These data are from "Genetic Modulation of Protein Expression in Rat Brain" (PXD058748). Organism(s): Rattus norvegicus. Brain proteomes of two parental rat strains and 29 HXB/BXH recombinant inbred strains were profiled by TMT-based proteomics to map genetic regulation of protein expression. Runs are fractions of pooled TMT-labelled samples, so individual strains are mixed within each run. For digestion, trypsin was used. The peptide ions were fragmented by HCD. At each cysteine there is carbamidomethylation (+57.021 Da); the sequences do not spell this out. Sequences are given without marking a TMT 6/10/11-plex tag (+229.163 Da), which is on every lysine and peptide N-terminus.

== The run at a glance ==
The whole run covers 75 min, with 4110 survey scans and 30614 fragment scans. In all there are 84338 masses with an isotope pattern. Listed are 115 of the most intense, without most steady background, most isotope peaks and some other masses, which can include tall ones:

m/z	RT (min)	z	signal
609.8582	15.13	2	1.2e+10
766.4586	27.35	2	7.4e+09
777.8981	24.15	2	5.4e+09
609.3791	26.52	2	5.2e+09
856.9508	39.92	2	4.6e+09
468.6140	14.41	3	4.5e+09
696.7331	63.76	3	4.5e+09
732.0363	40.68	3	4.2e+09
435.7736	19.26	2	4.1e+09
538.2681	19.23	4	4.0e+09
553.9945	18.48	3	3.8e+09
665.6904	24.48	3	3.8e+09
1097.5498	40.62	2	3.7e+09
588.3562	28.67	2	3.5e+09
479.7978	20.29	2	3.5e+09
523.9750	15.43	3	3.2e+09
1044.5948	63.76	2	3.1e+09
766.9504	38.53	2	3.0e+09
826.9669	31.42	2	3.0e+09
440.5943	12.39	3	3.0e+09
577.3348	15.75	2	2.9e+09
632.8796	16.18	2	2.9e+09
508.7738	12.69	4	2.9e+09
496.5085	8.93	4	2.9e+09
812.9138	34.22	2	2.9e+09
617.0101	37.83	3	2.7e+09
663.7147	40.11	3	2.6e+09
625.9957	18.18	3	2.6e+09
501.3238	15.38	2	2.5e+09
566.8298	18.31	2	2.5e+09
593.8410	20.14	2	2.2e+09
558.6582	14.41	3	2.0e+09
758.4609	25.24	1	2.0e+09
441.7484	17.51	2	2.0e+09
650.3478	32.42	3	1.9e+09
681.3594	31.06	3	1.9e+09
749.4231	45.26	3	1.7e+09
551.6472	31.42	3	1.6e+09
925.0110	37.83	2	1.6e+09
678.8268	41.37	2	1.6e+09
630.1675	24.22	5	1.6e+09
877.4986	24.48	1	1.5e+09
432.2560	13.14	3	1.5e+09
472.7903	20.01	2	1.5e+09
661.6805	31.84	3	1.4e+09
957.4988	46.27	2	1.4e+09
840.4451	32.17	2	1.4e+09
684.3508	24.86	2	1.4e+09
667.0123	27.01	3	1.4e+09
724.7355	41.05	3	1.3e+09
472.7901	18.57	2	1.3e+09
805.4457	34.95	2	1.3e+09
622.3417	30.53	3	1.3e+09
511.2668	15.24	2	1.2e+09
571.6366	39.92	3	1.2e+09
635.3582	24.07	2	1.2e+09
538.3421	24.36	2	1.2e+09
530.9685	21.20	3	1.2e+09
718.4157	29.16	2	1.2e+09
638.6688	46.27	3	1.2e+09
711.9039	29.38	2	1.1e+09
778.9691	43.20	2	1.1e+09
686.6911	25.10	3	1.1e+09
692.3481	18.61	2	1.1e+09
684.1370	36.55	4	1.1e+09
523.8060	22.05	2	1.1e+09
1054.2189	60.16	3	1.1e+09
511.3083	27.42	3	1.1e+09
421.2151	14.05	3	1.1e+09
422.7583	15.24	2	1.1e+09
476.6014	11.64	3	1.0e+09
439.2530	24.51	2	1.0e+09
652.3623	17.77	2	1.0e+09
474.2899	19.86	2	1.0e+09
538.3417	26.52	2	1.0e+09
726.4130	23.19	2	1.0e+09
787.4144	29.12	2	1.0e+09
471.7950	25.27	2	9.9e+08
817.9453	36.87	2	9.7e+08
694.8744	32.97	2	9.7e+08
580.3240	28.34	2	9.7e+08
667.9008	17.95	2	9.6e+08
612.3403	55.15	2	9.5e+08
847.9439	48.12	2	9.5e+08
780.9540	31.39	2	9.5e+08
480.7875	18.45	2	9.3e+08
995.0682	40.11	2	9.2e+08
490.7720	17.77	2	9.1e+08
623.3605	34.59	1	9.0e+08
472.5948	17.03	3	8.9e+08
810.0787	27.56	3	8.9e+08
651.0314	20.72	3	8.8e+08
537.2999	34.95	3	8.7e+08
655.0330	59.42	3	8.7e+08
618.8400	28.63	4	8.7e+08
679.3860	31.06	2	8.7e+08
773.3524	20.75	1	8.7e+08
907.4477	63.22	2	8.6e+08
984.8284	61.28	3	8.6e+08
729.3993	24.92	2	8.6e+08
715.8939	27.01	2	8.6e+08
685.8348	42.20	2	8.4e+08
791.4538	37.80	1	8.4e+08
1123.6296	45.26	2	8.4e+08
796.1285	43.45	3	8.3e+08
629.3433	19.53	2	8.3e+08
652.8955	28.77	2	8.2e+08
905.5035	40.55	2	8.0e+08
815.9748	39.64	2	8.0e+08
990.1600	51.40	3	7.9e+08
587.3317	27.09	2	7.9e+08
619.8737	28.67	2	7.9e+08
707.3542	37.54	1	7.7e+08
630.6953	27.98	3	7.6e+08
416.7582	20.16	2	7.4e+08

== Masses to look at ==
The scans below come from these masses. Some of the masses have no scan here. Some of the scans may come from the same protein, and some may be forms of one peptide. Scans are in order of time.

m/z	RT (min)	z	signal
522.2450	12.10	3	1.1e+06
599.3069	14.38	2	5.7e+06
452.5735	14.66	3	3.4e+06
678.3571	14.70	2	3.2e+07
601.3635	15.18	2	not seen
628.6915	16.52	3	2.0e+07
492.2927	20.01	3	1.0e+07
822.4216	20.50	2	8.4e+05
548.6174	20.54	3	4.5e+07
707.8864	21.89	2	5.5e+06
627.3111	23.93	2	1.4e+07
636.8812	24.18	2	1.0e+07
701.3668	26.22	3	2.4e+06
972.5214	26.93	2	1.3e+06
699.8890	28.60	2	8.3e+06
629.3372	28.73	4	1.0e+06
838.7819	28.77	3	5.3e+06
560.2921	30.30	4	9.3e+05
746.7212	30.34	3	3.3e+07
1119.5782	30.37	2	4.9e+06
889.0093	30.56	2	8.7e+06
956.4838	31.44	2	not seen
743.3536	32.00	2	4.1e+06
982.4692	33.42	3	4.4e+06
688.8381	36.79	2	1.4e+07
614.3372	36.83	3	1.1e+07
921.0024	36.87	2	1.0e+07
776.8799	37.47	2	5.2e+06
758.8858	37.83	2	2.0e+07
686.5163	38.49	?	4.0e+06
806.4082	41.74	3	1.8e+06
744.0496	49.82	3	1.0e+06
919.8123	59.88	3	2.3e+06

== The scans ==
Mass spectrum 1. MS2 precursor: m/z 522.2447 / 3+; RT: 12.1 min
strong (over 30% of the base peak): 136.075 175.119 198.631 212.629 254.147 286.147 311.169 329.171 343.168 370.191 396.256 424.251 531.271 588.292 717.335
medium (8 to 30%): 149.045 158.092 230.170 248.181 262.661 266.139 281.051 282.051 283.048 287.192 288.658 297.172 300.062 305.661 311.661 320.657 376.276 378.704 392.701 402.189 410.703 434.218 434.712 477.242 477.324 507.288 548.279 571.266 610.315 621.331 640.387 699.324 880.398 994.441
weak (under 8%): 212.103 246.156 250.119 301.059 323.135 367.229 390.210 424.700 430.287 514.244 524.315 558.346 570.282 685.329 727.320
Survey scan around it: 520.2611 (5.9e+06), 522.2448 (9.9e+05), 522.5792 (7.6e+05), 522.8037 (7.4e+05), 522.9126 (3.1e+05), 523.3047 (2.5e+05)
Ions assigned: imm. Y (136.08), y1-NH3 (158.09), y1 (175.12), internal GPG (212.10), b2²⁺ (212.63), whole tag (230.17), y2 (246.16), y5²⁺ (266.14), b3²⁺ (286.15), b1 (287.19), b4²⁺ (343.17), a2 (396.26), b2 (424.25), b5²⁺ (424.70), y4 (434.22), b3-CH4SO (507.29), y5-NH3 (514.24), y5 (531.27), y6-NH3 (571.27), y6 (588.29), b4-CH4SO (621.33), b4 (685.33), y7-H2O (699.32), y7 (717.34), y8 (880.40), y9 (994.44)
Possible identities: {"GHM[Oxidation]NYEGPGMAR": 0.99}
Protein: Serine/threonine-protein kinase WNK1 (Wnk1, Q9JIH7)

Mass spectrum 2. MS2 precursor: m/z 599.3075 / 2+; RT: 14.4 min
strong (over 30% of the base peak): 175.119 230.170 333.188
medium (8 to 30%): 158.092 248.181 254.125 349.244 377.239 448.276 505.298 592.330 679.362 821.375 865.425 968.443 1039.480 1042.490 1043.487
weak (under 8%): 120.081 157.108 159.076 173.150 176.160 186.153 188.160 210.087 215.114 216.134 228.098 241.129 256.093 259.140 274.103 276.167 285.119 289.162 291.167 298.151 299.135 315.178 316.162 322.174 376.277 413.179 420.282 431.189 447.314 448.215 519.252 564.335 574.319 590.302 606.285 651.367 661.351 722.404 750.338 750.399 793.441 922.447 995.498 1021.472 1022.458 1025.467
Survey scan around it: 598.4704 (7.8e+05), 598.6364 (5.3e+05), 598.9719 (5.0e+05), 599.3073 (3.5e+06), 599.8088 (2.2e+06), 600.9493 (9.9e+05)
Ions assigned: imm. F (120.08), y1-H2O (157.11), y1-NH3 (158.09), internal SA (159.08), y1 (175.12), whole tag (230.17), internal SAD-H2O (256.09), y2-NH3 (259.14), internal SAD (274.10), y2 (276.17), y3-H2O (315.18), y3-NH3 (316.16), y3 (333.19), a1 (349.24), b1 (377.24), a2 (420.28), y4-NH3 (431.19), y4 (448.22), b2 (448.28), b3 (505.30), y5 (519.25), a4 (564.34), b4-H2O (574.32), precursor-H2O²⁺ (590.30), b4 (592.33), y6 (606.29), a5 (651.37), b5-H2O (661.35), b5 (679.36), a6 (722.40), y8 (750.34), b6 (750.40), y9 (821.38), b7 (865.43), b8 (922.45)
Possible identities: {"FAGSSADGTR": 0.99}
Protein: Proton-associated sugar transporter A (Slc45a1, Q8K4S3)

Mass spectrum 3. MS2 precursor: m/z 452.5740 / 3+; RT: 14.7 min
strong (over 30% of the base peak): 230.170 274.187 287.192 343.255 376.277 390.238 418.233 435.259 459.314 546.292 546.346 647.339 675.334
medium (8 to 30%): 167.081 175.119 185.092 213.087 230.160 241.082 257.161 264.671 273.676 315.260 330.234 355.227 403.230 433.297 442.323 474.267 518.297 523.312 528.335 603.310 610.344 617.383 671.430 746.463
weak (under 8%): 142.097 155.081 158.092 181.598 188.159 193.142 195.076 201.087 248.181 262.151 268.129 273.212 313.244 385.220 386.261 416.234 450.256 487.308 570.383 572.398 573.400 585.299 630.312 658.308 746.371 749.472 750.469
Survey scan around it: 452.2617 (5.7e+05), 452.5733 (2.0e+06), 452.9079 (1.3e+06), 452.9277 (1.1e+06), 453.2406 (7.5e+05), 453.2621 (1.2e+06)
Ions assigned: whole tag (230.17), b1 (287.19), y1 (376.28), a2 (390.24), b2 (418.23), y2-CH4SO (459.31), a3 (518.30), y2 (523.31), b3 (546.29), y3-CH4SO (546.35), y3 (610.34), y4-CH4SO (617.38), a4 (647.34), b4-NH3 (658.31), b4 (675.33), b5 (746.37)
Possible identities: {"GMQEASM[Oxidation]K": 0.99}
Protein: Amphiphysin (Amph, O08838)

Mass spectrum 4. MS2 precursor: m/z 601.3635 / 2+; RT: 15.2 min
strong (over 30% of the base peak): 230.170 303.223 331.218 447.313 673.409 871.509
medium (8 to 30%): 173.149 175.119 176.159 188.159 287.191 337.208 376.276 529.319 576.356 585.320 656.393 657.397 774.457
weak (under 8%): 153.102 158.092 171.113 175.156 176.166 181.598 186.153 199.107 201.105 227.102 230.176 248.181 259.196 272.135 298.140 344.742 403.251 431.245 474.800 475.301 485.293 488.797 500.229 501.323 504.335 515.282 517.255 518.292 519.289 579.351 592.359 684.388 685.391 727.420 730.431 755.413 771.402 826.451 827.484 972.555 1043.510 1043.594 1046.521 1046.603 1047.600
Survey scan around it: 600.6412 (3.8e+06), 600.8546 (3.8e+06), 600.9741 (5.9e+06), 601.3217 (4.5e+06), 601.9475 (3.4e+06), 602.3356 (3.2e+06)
Ions assigned: internal PT-CO (171.11), internal PT (199.11), internal PE (227.10), whole tag (230.17), internal PEA (298.14), a1 (303.22), b1 (331.22), y4²⁺ (337.21), y1 (376.28), y2 (447.31), a3 (501.32), b3 (529.32), y3 (576.36), precursor-H2O²⁺ (592.36), y4 (673.41), a5 (727.42), b5 (755.41), y5 (774.46), b6 (826.45), y6 (871.51)
Possible identities: {"TPTPEAK": 0.99}
Protein: Serine/threonine-protein kinase WNK1 (Wnk1, Q9JIH7)
Likely also present: GGSPGVPMNR, charge 2, m/z 600.82; its peaks: y1 (175.12), b3 (431.25), y4 (517.26), b5 (585.32), b6 (684.39)

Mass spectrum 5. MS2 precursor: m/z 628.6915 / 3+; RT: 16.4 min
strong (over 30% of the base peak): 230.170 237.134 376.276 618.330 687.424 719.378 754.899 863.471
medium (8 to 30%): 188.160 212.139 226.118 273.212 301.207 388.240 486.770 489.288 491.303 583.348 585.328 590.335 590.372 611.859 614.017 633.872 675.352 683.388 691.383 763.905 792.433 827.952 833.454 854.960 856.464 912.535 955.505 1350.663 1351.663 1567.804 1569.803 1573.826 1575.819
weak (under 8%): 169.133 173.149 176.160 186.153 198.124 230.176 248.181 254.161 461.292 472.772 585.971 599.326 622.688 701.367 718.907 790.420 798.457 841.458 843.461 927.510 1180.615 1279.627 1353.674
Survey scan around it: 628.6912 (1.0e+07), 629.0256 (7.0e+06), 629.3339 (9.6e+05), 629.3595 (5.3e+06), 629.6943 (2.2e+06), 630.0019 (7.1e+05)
Ions assigned: internal PQ-CO (198.12), internal PQ (226.12), whole tag (230.17), internal PR (254.16), a1 (273.21), b1 (301.21), y1 (376.28), b2 (388.24), a3 (461.29), b7²⁺ (486.77), b3 (489.29), y2 (491.30), y8²⁺ (583.35), a4 (590.34), y3 (590.37), b9²⁺ (599.33), b4 (618.33), precursor-H2O³⁺ (622.69), y9²⁺ (633.87), y4 (687.42), a5 (691.38), b5-H2O (701.37), b5 (719.38), b12²⁺ (754.90), y12²⁺ (792.43), y5-NH3 (798.46), y6 (912.54), b7-NH3 (955.51), b9-NH3 (1180.62)
Possible identities: {"ASTETPRPQPVDK": 0.99}
Protein: Ring finger protein 214 (Rnf214, D4A3V4)

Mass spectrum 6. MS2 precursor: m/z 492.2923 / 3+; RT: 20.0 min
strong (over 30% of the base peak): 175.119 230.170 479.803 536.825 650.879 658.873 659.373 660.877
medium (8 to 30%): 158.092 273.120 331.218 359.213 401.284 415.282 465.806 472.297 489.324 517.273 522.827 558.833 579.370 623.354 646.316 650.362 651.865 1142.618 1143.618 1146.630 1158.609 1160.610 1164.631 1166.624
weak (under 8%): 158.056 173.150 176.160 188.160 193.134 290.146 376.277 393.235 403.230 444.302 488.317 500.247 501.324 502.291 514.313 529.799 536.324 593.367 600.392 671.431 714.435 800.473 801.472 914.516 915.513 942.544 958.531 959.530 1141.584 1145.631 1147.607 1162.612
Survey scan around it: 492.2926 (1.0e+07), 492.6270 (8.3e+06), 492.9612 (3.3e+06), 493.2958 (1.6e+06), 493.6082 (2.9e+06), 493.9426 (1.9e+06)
Ions assigned: y1-NH3 (158.09), y1 (175.12), whole tag (230.17), y2-NH3 (273.12), y2 (290.15), a1 (331.22), b1 (359.21), y3 (403.23), b3²⁺ (415.28), a2 (444.30), b2 (472.30), b4²⁺ (479.80), y4-NH3 (500.25), y6²⁺ (502.29), y4 (517.27), b5²⁺ (536.83), y7²⁺ (558.83), b6²⁺ (593.37), internal LKE (600.39), y5 (646.32), b7²⁺ (650.88), internal LKEN (714.44)
Possible identities: {"ELKENLDR": 0.99}
Protein: Protein Shroom2 (Shroom2, Q7TP36)

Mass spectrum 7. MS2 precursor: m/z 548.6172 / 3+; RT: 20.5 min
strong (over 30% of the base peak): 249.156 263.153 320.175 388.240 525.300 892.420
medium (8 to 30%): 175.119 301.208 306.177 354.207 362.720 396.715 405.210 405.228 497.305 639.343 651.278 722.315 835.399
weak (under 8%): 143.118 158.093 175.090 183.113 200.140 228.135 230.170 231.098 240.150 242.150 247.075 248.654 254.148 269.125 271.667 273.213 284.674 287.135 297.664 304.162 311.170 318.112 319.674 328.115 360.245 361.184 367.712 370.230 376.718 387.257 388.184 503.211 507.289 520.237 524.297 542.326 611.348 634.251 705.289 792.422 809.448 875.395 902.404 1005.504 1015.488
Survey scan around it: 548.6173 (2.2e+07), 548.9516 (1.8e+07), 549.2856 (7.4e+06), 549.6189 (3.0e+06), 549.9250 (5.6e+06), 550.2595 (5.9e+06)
Ions assigned: y1-NH3 (158.09), y1 (175.12), internal NI-CO (200.14), internal NI (228.14), whole tag (230.17), internal TE (231.10), internal GIA (242.15), internal MD (247.08), b3-H2O²⁺ (254.15), b3²⁺ (263.15), a1 (273.21), y2-NH3 (287.14), b1 (301.21), y2 (304.16), b4-H2O²⁺ (311.17), internal AMD (318.11), b4²⁺ (320.18), a2 (360.25), b5-H2O²⁺ (367.71), b2-H2O (370.23), b5²⁺ (376.72), y3-NH3 (388.18), b2 (388.24), b6-NH3²⁺ (396.72), y3 (405.21), b6²⁺ (405.23), a3 (497.31), y4-NH3 (503.21), b3-H2O (507.29), y4 (520.24), b3 (525.30), a4 (611.35), y5-NH3 (634.25), b4 (639.34), y5 (651.28), y6-NH3 (705.29), y6 (722.32), b6-NH3 (792.42), b6 (809.45), y7 (835.40), y8-NH3 (875.40), y8 (892.42), y9 (1005.50)
Possible identities: {"ASHNIGIAMDTER": 0.99}
Protein: Dihydrolipoamide acetyltransferase component of pyruvate dehydrogenase complex (Dbt, F7EMY8)

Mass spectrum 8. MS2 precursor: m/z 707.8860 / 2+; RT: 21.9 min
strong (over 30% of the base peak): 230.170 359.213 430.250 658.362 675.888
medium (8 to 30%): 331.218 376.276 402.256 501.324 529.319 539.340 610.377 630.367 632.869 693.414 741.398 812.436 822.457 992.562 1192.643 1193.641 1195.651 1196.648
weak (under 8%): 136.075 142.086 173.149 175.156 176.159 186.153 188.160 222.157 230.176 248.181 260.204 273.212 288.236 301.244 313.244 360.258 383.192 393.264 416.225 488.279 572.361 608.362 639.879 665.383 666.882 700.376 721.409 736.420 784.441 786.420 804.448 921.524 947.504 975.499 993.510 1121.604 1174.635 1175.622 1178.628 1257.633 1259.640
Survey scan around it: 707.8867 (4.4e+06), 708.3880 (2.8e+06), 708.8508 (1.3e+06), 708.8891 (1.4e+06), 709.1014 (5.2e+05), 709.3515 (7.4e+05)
Ions assigned: imm. Y (136.08), whole tag (230.17), a1 (331.22), b1 (359.21), y1 (376.28), a2 (402.26), b2 (430.25), a3 (501.32), b3 (529.32), y2 (539.34), y3 (610.38), a4 (630.37), b4 (658.36), precursor-CH4SO²⁺ (675.89), y4-CH4SO (693.41), b5-CH4SO (741.40), b6-CH4SO (812.44), y5-CH4SO (822.46), y6-CH4SO (921.52), b7-CH4SO (975.50), y7-CH4SO (992.56)
Possible identities: {"EAVEM[Oxidation]AYK": 0.99}
Protein: Ubiquitin carboxyl-terminal hydrolase 47 (Usp47, A0A8I6A571)

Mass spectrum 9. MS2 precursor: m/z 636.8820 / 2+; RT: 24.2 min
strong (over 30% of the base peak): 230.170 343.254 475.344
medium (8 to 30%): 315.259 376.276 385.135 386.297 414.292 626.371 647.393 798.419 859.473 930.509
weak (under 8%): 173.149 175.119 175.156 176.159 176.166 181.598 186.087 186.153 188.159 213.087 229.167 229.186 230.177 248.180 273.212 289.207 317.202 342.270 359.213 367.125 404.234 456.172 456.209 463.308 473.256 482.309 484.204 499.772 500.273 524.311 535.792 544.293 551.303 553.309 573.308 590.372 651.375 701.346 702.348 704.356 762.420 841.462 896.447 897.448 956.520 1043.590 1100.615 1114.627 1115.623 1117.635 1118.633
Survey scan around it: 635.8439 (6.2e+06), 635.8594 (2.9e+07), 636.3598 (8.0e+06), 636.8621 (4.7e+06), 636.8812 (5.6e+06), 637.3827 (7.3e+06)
Ions assigned: internal PD (213.09), whole tag (230.17), a1 (315.26), b1 (343.25), y1 (376.28), internal PDGD (385.14), a2 (386.30), b2 (414.29), y2 (475.34), internal PDGDV (484.20), y3 (590.37), b4 (626.37), y4 (647.39), y5 (762.42), b6 (798.42), y6-H2O (841.46), y6 (859.47), y7 (930.51)
Possible identities: {"LAPDGDVK": 0.99}
Protein: SH3 and PX domain-containing protein 2B (Sh3pxd2b, M0RCP2)

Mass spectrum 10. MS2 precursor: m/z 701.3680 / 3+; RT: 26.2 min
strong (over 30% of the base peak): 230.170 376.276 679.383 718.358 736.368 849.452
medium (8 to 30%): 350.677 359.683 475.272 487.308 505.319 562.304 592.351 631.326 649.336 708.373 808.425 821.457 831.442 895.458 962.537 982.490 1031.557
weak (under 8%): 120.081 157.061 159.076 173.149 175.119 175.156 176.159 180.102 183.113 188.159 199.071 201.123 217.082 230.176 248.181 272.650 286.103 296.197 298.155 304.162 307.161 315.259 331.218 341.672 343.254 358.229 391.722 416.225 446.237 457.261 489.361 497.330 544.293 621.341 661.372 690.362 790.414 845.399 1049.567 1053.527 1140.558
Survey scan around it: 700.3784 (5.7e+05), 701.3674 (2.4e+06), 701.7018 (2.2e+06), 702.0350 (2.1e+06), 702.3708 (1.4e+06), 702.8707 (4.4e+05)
Ions assigned: internal SA (159.08), internal SI-H2O (183.11), internal SE-H2O (199.07), internal SI (201.12), internal SE (217.08), whole tag (230.17), b1 (331.22), y1 (376.28), b3-H2O (457.26), b3 (475.27), y2-H2O (487.31), y2 (505.32), b4-H2O (544.29), b4 (562.30), y3 (592.35), a5 (621.34), b5-H2O (631.33), b5 (649.34), y4-H2O (661.37), y4 (679.38), a6 (708.37), b6-H2O (718.36), b6 (736.37), y5-H2O (790.41), y5 (808.43), a7 (821.46), b7-H2O (831.44), b7 (849.45), y6 (895.46), b8 (962.54), y7 (982.49), b9-H2O (1031.56), b9 (1049.57), y8 (1053.53), y9 (1140.56)
Possible identities: {"TGSSSSILSASSESSEK": 0.99}
Protein: Adenomatous polyposis coli protein (Apc, P70478)

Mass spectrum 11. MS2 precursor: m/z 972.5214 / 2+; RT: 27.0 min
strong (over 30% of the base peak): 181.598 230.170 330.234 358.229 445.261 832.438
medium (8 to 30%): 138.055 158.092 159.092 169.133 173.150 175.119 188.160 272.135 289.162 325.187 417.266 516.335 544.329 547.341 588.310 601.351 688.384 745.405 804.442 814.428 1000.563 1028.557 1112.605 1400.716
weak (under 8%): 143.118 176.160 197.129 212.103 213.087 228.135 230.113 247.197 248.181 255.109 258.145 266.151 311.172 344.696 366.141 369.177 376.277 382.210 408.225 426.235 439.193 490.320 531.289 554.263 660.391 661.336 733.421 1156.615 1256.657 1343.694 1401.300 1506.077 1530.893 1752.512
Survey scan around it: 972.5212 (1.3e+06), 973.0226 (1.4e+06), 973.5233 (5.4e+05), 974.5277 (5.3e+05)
Ions assigned: y1-NH3 (158.09), internal PV-CO (169.13), y1 (175.12), internal PV (197.13), internal QT-H2O (212.10), internal VQ (228.14), internal QT (230.11), whole tag (230.17), internal TVG (258.15), y2-NH3 (272.14), y2 (289.16), internal PVQ (325.19), a1 (330.23), b1 (358.23), a2 (417.27), internal PVQT (426.24), b2 (445.26), a3 (516.34), y4 (531.29), b3 (544.33), y5 (588.31), b4 (601.35), a5 (660.39), b5 (688.38), b6 (745.41), a7 (804.44), b7-H2O (814.43), b7 (832.44), a9 (1000.56), b9 (1028.56), y10 (1112.61), b10 (1156.62), y12 (1256.66), y13 (1343.69), y14 (1400.72)
Possible identities: {"QSVGSGSPVQTVGLENR": 0.99}
Protein: Adenomatous polyposis coli protein (Apc, P70478)

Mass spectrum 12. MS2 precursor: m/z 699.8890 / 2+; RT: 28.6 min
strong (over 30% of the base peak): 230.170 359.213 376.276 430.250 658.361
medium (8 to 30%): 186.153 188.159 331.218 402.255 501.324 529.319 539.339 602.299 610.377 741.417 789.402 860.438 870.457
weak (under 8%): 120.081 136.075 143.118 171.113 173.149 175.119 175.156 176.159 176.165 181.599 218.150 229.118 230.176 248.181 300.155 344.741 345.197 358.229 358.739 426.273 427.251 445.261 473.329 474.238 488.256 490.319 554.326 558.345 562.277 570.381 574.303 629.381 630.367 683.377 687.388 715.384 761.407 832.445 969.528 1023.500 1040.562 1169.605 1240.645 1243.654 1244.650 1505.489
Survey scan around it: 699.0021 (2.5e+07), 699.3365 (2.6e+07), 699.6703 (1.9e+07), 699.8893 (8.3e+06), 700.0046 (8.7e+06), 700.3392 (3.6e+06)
Relative to scan 8, this peptide measures about 15.99 Da lighter. The peaks in common include scan 8's b1, b2, b3, b4, y1, y2 and y3.
Ions assigned: imm. Y (136.08), internal AV-CO (143.12), internal AV (171.11), internal VE (229.12), whole tag (230.17), internal AVE (300.16), a1 (331.22), b1 (359.21), y1 (376.28), a2 (402.26), b2 (430.25), a3 (501.32), b3 (529.32), y2 (539.34), y3 (610.38), a4 (630.37), b4 (658.36), y4 (741.42), a5 (761.41), b5 (789.40), a6 (832.45), b6 (860.44), y5 (870.46), y6 (969.53), b7 (1023.50), y7 (1040.56)
Possible identities: {"EAVEMAYK": 0.99}
Protein: Ubiquitin carboxyl-terminal hydrolase 47 (Usp47, A0A8I6A571)

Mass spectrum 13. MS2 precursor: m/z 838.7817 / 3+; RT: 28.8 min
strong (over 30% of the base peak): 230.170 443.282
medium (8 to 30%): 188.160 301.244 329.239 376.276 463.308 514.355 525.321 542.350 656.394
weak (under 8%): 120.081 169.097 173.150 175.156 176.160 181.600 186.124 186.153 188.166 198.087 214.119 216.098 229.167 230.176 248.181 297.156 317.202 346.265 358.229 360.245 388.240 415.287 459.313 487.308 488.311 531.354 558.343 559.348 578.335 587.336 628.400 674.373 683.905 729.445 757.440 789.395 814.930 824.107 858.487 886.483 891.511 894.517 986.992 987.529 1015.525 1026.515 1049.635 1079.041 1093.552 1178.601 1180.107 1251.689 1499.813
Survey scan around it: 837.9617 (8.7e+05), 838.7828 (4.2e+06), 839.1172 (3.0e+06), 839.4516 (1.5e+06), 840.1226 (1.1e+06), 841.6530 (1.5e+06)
Ions assigned: imm. F (120.08), internal NV-CO (186.12), internal NT-H2O (198.09), internal NV (214.12), internal NT (216.10), whole tag (230.17), a1 (301.24), b1 (329.24), y1 (376.28), a2 (415.29), b2 (443.28), y2 (463.31), a3 (514.36), y5²⁺ (525.32), b3 (542.35), y3 (578.34), internal DNK (587.34), a4 (628.40), b4 (656.39), a5 (729.45), b5 (757.44), y10²⁺ (814.93), a6 (858.49), b6 (886.48), y13²⁺ (986.99), a7 (987.53), b7 (1015.53), b14²⁺ (1026.52), y5 (1049.64), y15²⁺ (1093.55), y7 (1251.69), y9 (1499.81)
Possible identities: {"VNVNTEETFSDNKDSK": 0.99}
Protein: Adenomatous polyposis coli protein (Apc, P70478)

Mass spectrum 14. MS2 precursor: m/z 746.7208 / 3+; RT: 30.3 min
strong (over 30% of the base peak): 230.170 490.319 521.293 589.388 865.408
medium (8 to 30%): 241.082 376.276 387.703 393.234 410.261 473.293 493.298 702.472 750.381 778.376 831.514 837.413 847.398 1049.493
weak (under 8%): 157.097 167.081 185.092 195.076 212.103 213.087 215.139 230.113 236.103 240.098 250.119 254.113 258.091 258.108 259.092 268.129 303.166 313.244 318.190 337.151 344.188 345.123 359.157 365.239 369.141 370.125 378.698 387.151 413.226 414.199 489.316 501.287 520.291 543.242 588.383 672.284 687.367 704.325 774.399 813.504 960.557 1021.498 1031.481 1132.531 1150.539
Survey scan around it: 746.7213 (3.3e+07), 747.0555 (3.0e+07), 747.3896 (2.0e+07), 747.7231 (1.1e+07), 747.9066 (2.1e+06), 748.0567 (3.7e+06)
Ions assigned: internal SP-CO (157.10), internal SP-H2O (167.08), internal SP (185.09), internal TQ-H2O (212.10), internal TQ (230.11), whole tag (230.17), internal QE-H2O (240.10), internal EE-H2O (241.08), internal PC (258.09), internal QE (258.11), internal EE (259.09), internal PCS (345.12), internal TQE (359.16), a1 (365.24), internal QEE-H2O (369.14), y1 (376.28), internal QEE (387.15), b1 (393.23), internal PSTQ (414.20), y2-NH3 (473.29), y2 (490.32), a2 (493.30), b2 (521.29), internal PSTQE (543.24), y3 (589.39), internal PSTQEE (672.28), y4 (702.47), a4 (750.38), b4 (778.38), y5-H2O (813.50), y5 (831.51), a5 (837.41), b5-H2O (847.40), b5 (865.41), y6 (960.56), a7 (1021.50), b7-H2O (1031.48), b7 (1049.49), b8-H2O (1132.53), b8 (1150.54)
Possible identities: {"YQPCSPSTQEELVNK": 0.99}
Protein: Elongation factor G, mitochondrial (Gfm1, Q07803)

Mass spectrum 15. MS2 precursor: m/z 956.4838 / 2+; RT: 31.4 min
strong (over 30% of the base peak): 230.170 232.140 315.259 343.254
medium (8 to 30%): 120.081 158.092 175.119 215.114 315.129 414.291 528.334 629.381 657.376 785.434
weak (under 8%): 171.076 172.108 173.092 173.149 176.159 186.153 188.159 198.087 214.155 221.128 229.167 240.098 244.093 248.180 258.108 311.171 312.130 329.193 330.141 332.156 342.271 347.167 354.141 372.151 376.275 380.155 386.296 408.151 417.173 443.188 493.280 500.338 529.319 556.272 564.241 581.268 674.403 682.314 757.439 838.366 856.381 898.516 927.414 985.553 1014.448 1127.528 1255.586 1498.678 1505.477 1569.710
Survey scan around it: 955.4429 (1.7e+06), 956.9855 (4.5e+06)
Ions assigned: imm. F (120.08), y1-NH3 (158.09), y1 (175.12), y2-NH3 (215.11), whole tag (230.17), y2 (232.14), internal EQ-H2O (240.10), internal NE (244.09), internal EQ (258.11), internal ANE (315.13), a1 (315.26), y3-NH3 (330.14), b1 (343.25), y3 (347.17), internal NEQ-H2O (354.14), internal NEQ (372.15), a2 (386.30), b2 (414.29), y4-NH3 (417.17), internal ANEQ (443.19), a3 (500.34), b3 (528.33), y5-NH3 (564.24), y5 (581.27), a4 (629.38), b4 (657.38), y6 (682.31), a5 (757.44), b5 (785.43), y8-H2O (838.37), y8 (856.38), b6 (898.52), y9 (927.41), b7 (985.55), y10 (1014.45), y11 (1127.53), y12 (1255.59), y14 (1498.68), y15 (1569.71)
Possible identities: {"IANEQISASSTFSDGR": 0.99}
Protein: Neuropilin (Nrp2, A0A8I6AH16)

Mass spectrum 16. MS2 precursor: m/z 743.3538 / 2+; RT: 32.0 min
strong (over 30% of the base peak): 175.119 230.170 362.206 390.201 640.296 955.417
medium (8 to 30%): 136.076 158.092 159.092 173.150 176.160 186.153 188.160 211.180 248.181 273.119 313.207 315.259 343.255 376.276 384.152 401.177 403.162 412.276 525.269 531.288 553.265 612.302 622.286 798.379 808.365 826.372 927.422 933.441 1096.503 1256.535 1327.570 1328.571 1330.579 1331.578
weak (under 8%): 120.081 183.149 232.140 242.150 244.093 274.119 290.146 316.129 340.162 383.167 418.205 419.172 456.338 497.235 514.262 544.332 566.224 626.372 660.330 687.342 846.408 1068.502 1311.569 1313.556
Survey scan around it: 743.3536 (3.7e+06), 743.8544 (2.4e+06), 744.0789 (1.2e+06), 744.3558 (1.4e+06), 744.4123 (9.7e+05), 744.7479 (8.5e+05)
Ions assigned: imm. Y (136.08), y1-NH3 (158.09), imm. W (159.09), y1 (175.12), whole tag (230.17), internal LQ (242.15), internal QD (244.09), y2-NH3 (273.12), internal SW (274.12), y2 (290.15), internal WE (316.13), a1 (362.21), b1 (390.20), y3-NH3 (401.18), internal SWE (403.16), y3 (418.21), y4-NH3 (514.26), a2 (525.27), y4 (531.29), b2 (553.27), internal YSWE (566.22), a3 (612.30), b3-H2O (622.29), b3 (640.30), y5 (660.33), a4 (798.38), b4-H2O (808.37), b4 (826.37), y6 (846.41), a5 (927.42), y7 (933.44), b5 (955.42), b6 (1068.50), y8 (1096.50)
Possible identities: {"CYSWELQDR": 0.99}
Protein: Islet cell autoantigen 1 (Ica1, Q63054)

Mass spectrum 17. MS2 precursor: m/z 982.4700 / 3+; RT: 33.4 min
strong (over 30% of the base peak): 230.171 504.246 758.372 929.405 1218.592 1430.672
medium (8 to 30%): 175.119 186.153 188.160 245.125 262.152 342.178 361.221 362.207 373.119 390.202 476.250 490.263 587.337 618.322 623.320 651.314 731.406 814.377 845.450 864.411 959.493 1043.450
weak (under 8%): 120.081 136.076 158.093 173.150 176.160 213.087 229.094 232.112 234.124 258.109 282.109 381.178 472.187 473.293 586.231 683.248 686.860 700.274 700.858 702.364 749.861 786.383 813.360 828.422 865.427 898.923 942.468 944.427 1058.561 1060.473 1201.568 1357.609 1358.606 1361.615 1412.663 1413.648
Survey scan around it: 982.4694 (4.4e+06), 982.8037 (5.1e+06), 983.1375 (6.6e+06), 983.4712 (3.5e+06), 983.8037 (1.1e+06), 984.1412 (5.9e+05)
Ions assigned: imm. F (120.08), imm. Y (136.08), y1-NH3 (158.09), y1 (175.12), internal DP (213.09), internal NN (229.09), whole tag (230.17), y2-NH3 (245.13), internal QE (258.11), y2 (262.15), internal NNL (342.18), y3 (361.22), a1 (362.21), internal PDC (373.12), b1 (390.20), internal PDCV (472.19), internal KD (473.29), a2 (476.25), y4 (490.26), b2 (504.25), internal PDCVN (586.23), internal DNK (587.34), y5 (618.32), a3 (623.32), b3 (651.31), internal PDCVNN (700.27), b7²⁺ (700.86), internal DNKD (702.36), y6 (731.41), b8-NH3²⁺ (749.86), b8²⁺ (758.37), a4 (786.38), b4 (814.38), y7-NH3 (828.42), y7 (845.45), b10²⁺ (864.41), b5 (929.41), y8-NH3 (942.47), b11²⁺ (944.43), y8 (959.49), b6 (1043.45), y9 (1058.56), y10-NH3 (1201.57), y10 (1218.59), y12-H2O (1412.66), y12-NH3 (1413.65), y12 (1430.67)
Possible identities: {"CNFYDNKDPDCVNNLQEVSR": 0.99}
Protein: Carboxypeptidase (Ctsa, A6JXC2)

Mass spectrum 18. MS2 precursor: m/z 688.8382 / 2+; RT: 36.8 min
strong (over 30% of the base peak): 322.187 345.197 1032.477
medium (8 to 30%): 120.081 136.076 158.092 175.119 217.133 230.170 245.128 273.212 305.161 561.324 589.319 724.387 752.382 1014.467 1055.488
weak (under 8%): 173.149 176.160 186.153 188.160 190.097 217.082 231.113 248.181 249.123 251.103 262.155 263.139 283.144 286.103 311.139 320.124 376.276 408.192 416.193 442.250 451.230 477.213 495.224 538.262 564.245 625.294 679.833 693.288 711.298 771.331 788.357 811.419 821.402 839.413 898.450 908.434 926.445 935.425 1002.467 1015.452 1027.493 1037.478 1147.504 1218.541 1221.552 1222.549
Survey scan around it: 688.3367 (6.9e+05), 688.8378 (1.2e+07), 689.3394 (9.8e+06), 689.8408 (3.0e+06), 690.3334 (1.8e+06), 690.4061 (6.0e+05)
Ions assigned: imm. F (120.08), imm. Y (136.08), y1-NH3 (158.09), y1 (175.12), internal SE (217.08), internal PF-CO (217.13), whole tag (230.17), internal PF (245.13), internal YS (251.10), internal FY-CO (283.14), y2-NH3 (305.16), internal FY (311.14), y2 (322.19), b1 (345.20), internal PFY (408.19), b2 (442.25), y3 (451.23), internal PFYS (495.22), y4 (538.26), a3 (561.32), b3 (589.32), y5 (625.29), precursor-H2O²⁺ (679.83), internal PFYSSE (711.30), a4 (724.39), b4 (752.38), y6-NH3 (771.33), y6 (788.36), a5 (811.42), b5-H2O (821.40), b5 (839.41), a6 (898.45), b6-H2O (908.43), b6 (926.45), y7 (935.43), y8-H2O (1014.47), y8-NH3 (1015.45), a7 (1027.49), y8 (1032.48), b7-H2O (1037.48), b7 (1055.49)
Possible identities: {"DPFYSSEFR": 0.99}
Protein: Calmin (Clmn, A0A8I5ZQ75)

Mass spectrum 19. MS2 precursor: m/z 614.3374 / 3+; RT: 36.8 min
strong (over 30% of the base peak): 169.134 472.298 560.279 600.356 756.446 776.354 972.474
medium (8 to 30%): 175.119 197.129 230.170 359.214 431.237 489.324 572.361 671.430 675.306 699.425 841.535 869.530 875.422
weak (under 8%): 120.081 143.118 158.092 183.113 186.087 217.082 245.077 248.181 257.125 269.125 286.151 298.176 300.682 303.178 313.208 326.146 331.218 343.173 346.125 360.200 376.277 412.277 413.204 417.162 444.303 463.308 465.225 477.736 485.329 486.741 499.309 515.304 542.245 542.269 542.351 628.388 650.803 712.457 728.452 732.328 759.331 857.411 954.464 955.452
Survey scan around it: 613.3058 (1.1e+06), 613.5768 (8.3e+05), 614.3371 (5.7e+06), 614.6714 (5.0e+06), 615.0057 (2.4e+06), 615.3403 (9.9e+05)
Ions assigned: y1-NH3 (158.09), internal PV-CO (169.13), y1 (175.12), internal GQ (186.09), internal PV (197.13), internal TD (217.08), whole tag (230.17), internal DE (245.08), internal AGQ (257.13), y2-NH3 (286.15), internal PVT (298.18), y2 (303.18), a1 (331.22), y3-NH3 (343.17), internal TDE (346.13), b1 (359.21), y3 (360.20), internal PVTD (413.20), internal TDEA (417.16), y4 (431.24), a2 (444.30), b2 (472.30), y9-H2O²⁺ (477.74), y9²⁺ (486.74), internal PVTDE (542.25), y5-H2O (542.27), y5 (560.28), a3 (572.36), b3 (600.36), a4 (671.43), y6 (675.31), b4 (699.43), a5 (728.45), b5 (756.45), y7-NH3 (759.33), y7 (776.35), a6 (841.54), y8-H2O (857.41), b6 (869.53), y8 (875.42), y9-H2O (954.46), y9-NH3 (955.45), y9 (972.47)
Possible identities: {"ELQVGIPVTDEAGQR": 0.99}
Protein: Sidoreflexin (Sfxn3, A0A8I5ZY86)

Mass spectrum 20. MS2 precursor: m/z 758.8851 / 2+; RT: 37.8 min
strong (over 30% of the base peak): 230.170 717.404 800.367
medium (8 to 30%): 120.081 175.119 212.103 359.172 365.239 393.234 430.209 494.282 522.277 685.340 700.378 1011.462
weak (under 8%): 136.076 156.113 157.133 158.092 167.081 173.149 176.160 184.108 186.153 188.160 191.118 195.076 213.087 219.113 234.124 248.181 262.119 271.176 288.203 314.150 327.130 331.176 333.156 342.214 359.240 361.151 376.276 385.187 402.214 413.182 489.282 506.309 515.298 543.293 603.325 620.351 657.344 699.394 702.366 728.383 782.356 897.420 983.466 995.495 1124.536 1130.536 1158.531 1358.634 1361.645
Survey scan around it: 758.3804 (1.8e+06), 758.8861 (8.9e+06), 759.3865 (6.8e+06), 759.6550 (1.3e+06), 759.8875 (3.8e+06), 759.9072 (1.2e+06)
Ions assigned: imm. F (120.08), imm. Y (136.08), y1-NH3 (158.09), y1 (175.12), internal PN-CO (184.11), internal FA-CO (191.12), internal PN (212.10), internal DP (213.09), internal FA (219.11), whole tag (230.17), internal NF-CO (234.12), internal NF (262.12), y2-NH3 (271.18), y2 (288.20), internal DPN (327.13), internal NFA (333.16), y3-NH3 (342.21), internal PNF (359.17), y3 (359.24), a1 (365.24), b1 (393.23), internal PNFA (430.21), y4-NH3 (489.28), a2 (494.28), y4 (506.31), b2 (522.28), internal PNFAI (543.29), y5-NH3 (603.33), y5 (620.35), a3 (657.34), b3 (685.34), y6-NH3 (700.38), y6 (717.40), b4-H2O (782.36), b4 (800.37), b5 (897.42), a6 (983.47), y8 (995.50), b6 (1011.46), y9 (1124.54), a7 (1130.54), b7 (1158.53)
Possible identities: {"YEYDPNFAIR": 0.99}
Protein: 5'-nucleotidase domain containing 3 (Nt5dc3, D3ZAI6)

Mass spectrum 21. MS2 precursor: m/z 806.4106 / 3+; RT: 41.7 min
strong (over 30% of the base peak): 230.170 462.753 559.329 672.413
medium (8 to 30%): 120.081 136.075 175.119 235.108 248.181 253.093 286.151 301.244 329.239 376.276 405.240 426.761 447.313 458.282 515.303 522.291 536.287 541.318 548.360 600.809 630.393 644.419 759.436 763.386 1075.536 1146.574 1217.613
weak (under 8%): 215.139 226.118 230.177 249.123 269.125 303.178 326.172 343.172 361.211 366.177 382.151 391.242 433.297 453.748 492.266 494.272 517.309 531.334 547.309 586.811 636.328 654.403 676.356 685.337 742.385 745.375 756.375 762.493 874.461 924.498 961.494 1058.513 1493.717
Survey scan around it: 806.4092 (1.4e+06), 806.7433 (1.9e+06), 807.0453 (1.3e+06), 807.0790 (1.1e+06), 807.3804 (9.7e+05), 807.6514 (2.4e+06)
Ions assigned: imm. F (120.08), y1 (175.12), internal TL (215.14), whole tag (230.17), internal HD (253.09), y2-NH3 (286.15), a1 (301.24), y2 (303.18), b1 (329.24), internal LHD (366.18), b5²⁺ (405.24), b6-H2O²⁺ (453.75), b2 (458.28), b6²⁺ (462.75), y4 (517.31), a3 (531.33), b7²⁺ (536.29), b3-H2O (541.32), b3 (559.33), b8²⁺ (600.81), y5 (630.39), b9²⁺ (636.33), a4 (644.42), b4-H2O (654.40), b4 (672.41), y6 (759.44), y7 (874.46), b6 (924.50), y8 (961.49), y9-NH3 (1058.51), y9 (1075.54), y10 (1146.57), y11 (1217.61), y13 (1493.72)
Possible identities: {"VETLHDFEAANSDELTLQR": 0.99}
Protein: Amphiphysin (Amph, O08838)

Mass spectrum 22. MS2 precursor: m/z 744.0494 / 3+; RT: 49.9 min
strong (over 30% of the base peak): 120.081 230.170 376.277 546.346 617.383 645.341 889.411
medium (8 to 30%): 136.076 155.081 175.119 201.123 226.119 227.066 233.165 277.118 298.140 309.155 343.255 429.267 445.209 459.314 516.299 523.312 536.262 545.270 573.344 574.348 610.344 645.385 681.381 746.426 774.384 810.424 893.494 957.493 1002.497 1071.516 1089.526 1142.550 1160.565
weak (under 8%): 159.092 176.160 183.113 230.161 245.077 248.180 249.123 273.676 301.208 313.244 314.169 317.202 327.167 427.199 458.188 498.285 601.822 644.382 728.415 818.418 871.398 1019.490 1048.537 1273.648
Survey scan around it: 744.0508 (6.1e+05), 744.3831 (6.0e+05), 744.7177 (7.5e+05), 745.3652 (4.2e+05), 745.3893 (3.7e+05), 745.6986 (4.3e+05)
Ions assigned: imm. F (120.08), internal LS-H2O (183.11), internal LS (201.12), internal ED-H2O (227.07), whole tag (230.17), internal ED (245.08), internal FE-CO (249.12), internal FE (277.12), b1 (301.21), y1 (376.28), b2 (429.27), y2-CH4SO (459.31), b3-H2O (498.29), b3 (516.30), y2 (523.31), y3-CH4SO (546.35), y3 (610.34), y4-CH4SO (617.38), b4 (645.34), y4 (681.38), y5-CH4SO (746.43), b5 (774.38), y5 (810.42), b6-H2O (871.40), b6 (889.41), y6-CH4SO (893.49), y6 (957.49), b7 (1002.50), b8-H2O (1071.52), b8 (1089.53), b9-H2O (1142.55), b9 (1160.57), b10 (1273.65)
Possible identities: {"AQSEEDLSALFEASM[Oxidation]K": 0.99}
Protein: Hydroxyacid-oxoacid transhydrogenase, mitochondrial (Adhfe1, Q4QQW3)

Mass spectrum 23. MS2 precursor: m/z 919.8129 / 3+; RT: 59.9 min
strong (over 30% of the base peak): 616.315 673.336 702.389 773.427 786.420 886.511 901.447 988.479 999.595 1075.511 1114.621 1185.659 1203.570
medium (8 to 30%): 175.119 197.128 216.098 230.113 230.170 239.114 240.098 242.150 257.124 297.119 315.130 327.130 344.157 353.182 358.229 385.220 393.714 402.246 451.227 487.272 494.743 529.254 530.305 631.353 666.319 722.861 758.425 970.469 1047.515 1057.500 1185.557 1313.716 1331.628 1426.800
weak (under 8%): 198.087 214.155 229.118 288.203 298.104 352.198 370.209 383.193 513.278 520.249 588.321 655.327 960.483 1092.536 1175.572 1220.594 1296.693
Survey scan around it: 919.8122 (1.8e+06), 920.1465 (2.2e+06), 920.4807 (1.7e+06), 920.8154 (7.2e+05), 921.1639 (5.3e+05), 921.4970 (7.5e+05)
Ions assigned: y1 (175.12), internal SQ-H2O (198.09), internal QL-CO (214.16), internal SQ (216.10), internal LD (229.12), internal TQ (230.11), whole tag (230.17), internal QL (242.15), internal QQ (257.12), y2 (288.20), internal QAD (315.13), internal SQQ (344.16), b1 (358.23), internal QQL (370.21), y3-NH3 (385.22), y3 (402.25), b2 (487.27), y4-NH3 (513.28), y4 (530.31), a3 (588.32), b3 (616.32), y5 (631.35), b4-H2O (655.33), b4 (673.34), y6 (702.39), a5 (758.43), y7 (773.43), b5 (786.42), y8 (886.51), b6 (901.45), a7 (960.48), b7-H2O (970.47), b7 (988.48), y9 (999.60), a8 (1047.52), b8-H2O (1057.50), b8 (1075.51), y10 (1114.62), a9 (1175.57), b9-H2O (1185.56), y11 (1185.66), b9 (1203.57), y12-NH3 (1296.69), y12 (1313.72), b10 (1331.63), y13 (1426.80)
Possible identities: {"QEEGLDSSQQLQADILAATQNLR": 0.99}
Protein: Transmembrane protein 119 (Tmem119, A6J222)

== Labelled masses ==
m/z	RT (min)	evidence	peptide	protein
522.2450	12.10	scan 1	GHM[Oxidation]NYEGPGMAR	Wnk1
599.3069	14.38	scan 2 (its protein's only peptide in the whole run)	FAGSSADGTR	Slc45a1 (rests on one peptide)
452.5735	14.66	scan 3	GMQEASM[Oxidation]K	Amph
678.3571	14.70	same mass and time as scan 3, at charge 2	GMQEASM[Oxidation]K	Amph
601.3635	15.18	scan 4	TPTPEAK	Wnk1
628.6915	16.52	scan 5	ASTETPRPQPVDK	Rnf214
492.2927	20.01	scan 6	ELKENLDR	Shroom2
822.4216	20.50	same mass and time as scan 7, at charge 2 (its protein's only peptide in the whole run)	ASHNIGIAMDTER	Dbt (rests on one peptide)
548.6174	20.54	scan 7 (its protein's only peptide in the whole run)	ASHNIGIAMDTER	Dbt (rests on one peptide)
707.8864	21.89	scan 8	EAVEM[Oxidation]AYK	Usp47
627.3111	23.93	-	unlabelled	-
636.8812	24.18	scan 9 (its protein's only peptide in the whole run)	LAPDGDVK	Sh3pxd2b (rests on one peptide)
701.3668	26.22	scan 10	TGSSSSILSASSESSEK	Apc
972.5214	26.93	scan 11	QSVGSGSPVQTVGLENR	Apc
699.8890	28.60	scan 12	EAVEMAYK	Usp47
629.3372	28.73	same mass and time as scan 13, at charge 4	VNVNTEETFSDNKDSK	Apc
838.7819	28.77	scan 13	VNVNTEETFSDNKDSK	Apc
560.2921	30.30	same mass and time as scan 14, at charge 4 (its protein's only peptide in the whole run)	YQPCSPSTQEELVNK	Gfm1 (rests on one peptide)
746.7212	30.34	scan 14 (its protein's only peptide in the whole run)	YQPCSPSTQEELVNK	Gfm1 (rests on one peptide)
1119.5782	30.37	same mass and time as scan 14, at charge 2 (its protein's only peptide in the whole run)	YQPCSPSTQEELVNK	Gfm1 (rests on one peptide)
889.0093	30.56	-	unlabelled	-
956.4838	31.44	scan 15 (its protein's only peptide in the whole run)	IANEQISASSTFSDGR	Nrp2 (rests on one peptide)
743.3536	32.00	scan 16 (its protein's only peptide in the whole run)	CYSWELQDR	Ica1 (rests on one peptide)
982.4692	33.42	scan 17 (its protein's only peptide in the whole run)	CNFYDNKDPDCVNNLQEVSR	Ctsa (rests on one peptide)
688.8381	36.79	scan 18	DPFYSSEFR	Clmn
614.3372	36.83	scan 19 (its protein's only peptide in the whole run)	ELQVGIPVTDEAGQR	Sfxn3 (rests on one peptide)
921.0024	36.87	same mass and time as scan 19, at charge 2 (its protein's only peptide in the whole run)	ELQVGIPVTDEAGQR	Sfxn3 (rests on one peptide)
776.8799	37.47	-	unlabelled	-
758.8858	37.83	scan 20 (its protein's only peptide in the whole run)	YEYDPNFAIR	Nt5dc3 (rests on one peptide)
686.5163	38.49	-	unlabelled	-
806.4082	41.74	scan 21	VETLHDFEAANSDELTLQR	Amph
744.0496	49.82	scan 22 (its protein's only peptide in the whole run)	AQSEEDLSALFEASM[Oxidation]K	Adhfe1 (rests on one peptide)
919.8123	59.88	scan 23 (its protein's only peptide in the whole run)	QEEGLDSSQQLQADILAATQNLR	Tmem119 (rests on one peptide)

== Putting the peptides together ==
- Scans 1 and 4: 2 peptides of Serine/threonine-protein kinase WNK1 (Wnk1, Q9JIH7). These scans cover residues 1673-1679 and 2016-2027 of its 2126 residues.
- Scans 3 and 21: 2 peptides of Amphiphysin (Amph, O08838). These scans cover residues 69-76 and 615-633 of its 683 residues.
- Scans 10, 11 and 13: 3 peptides of Adenomatous polyposis coli protein (Apc, P70478). These scans cover residues 1795-1810, 2567-2583 and 2704-2720 of its 2842 residues.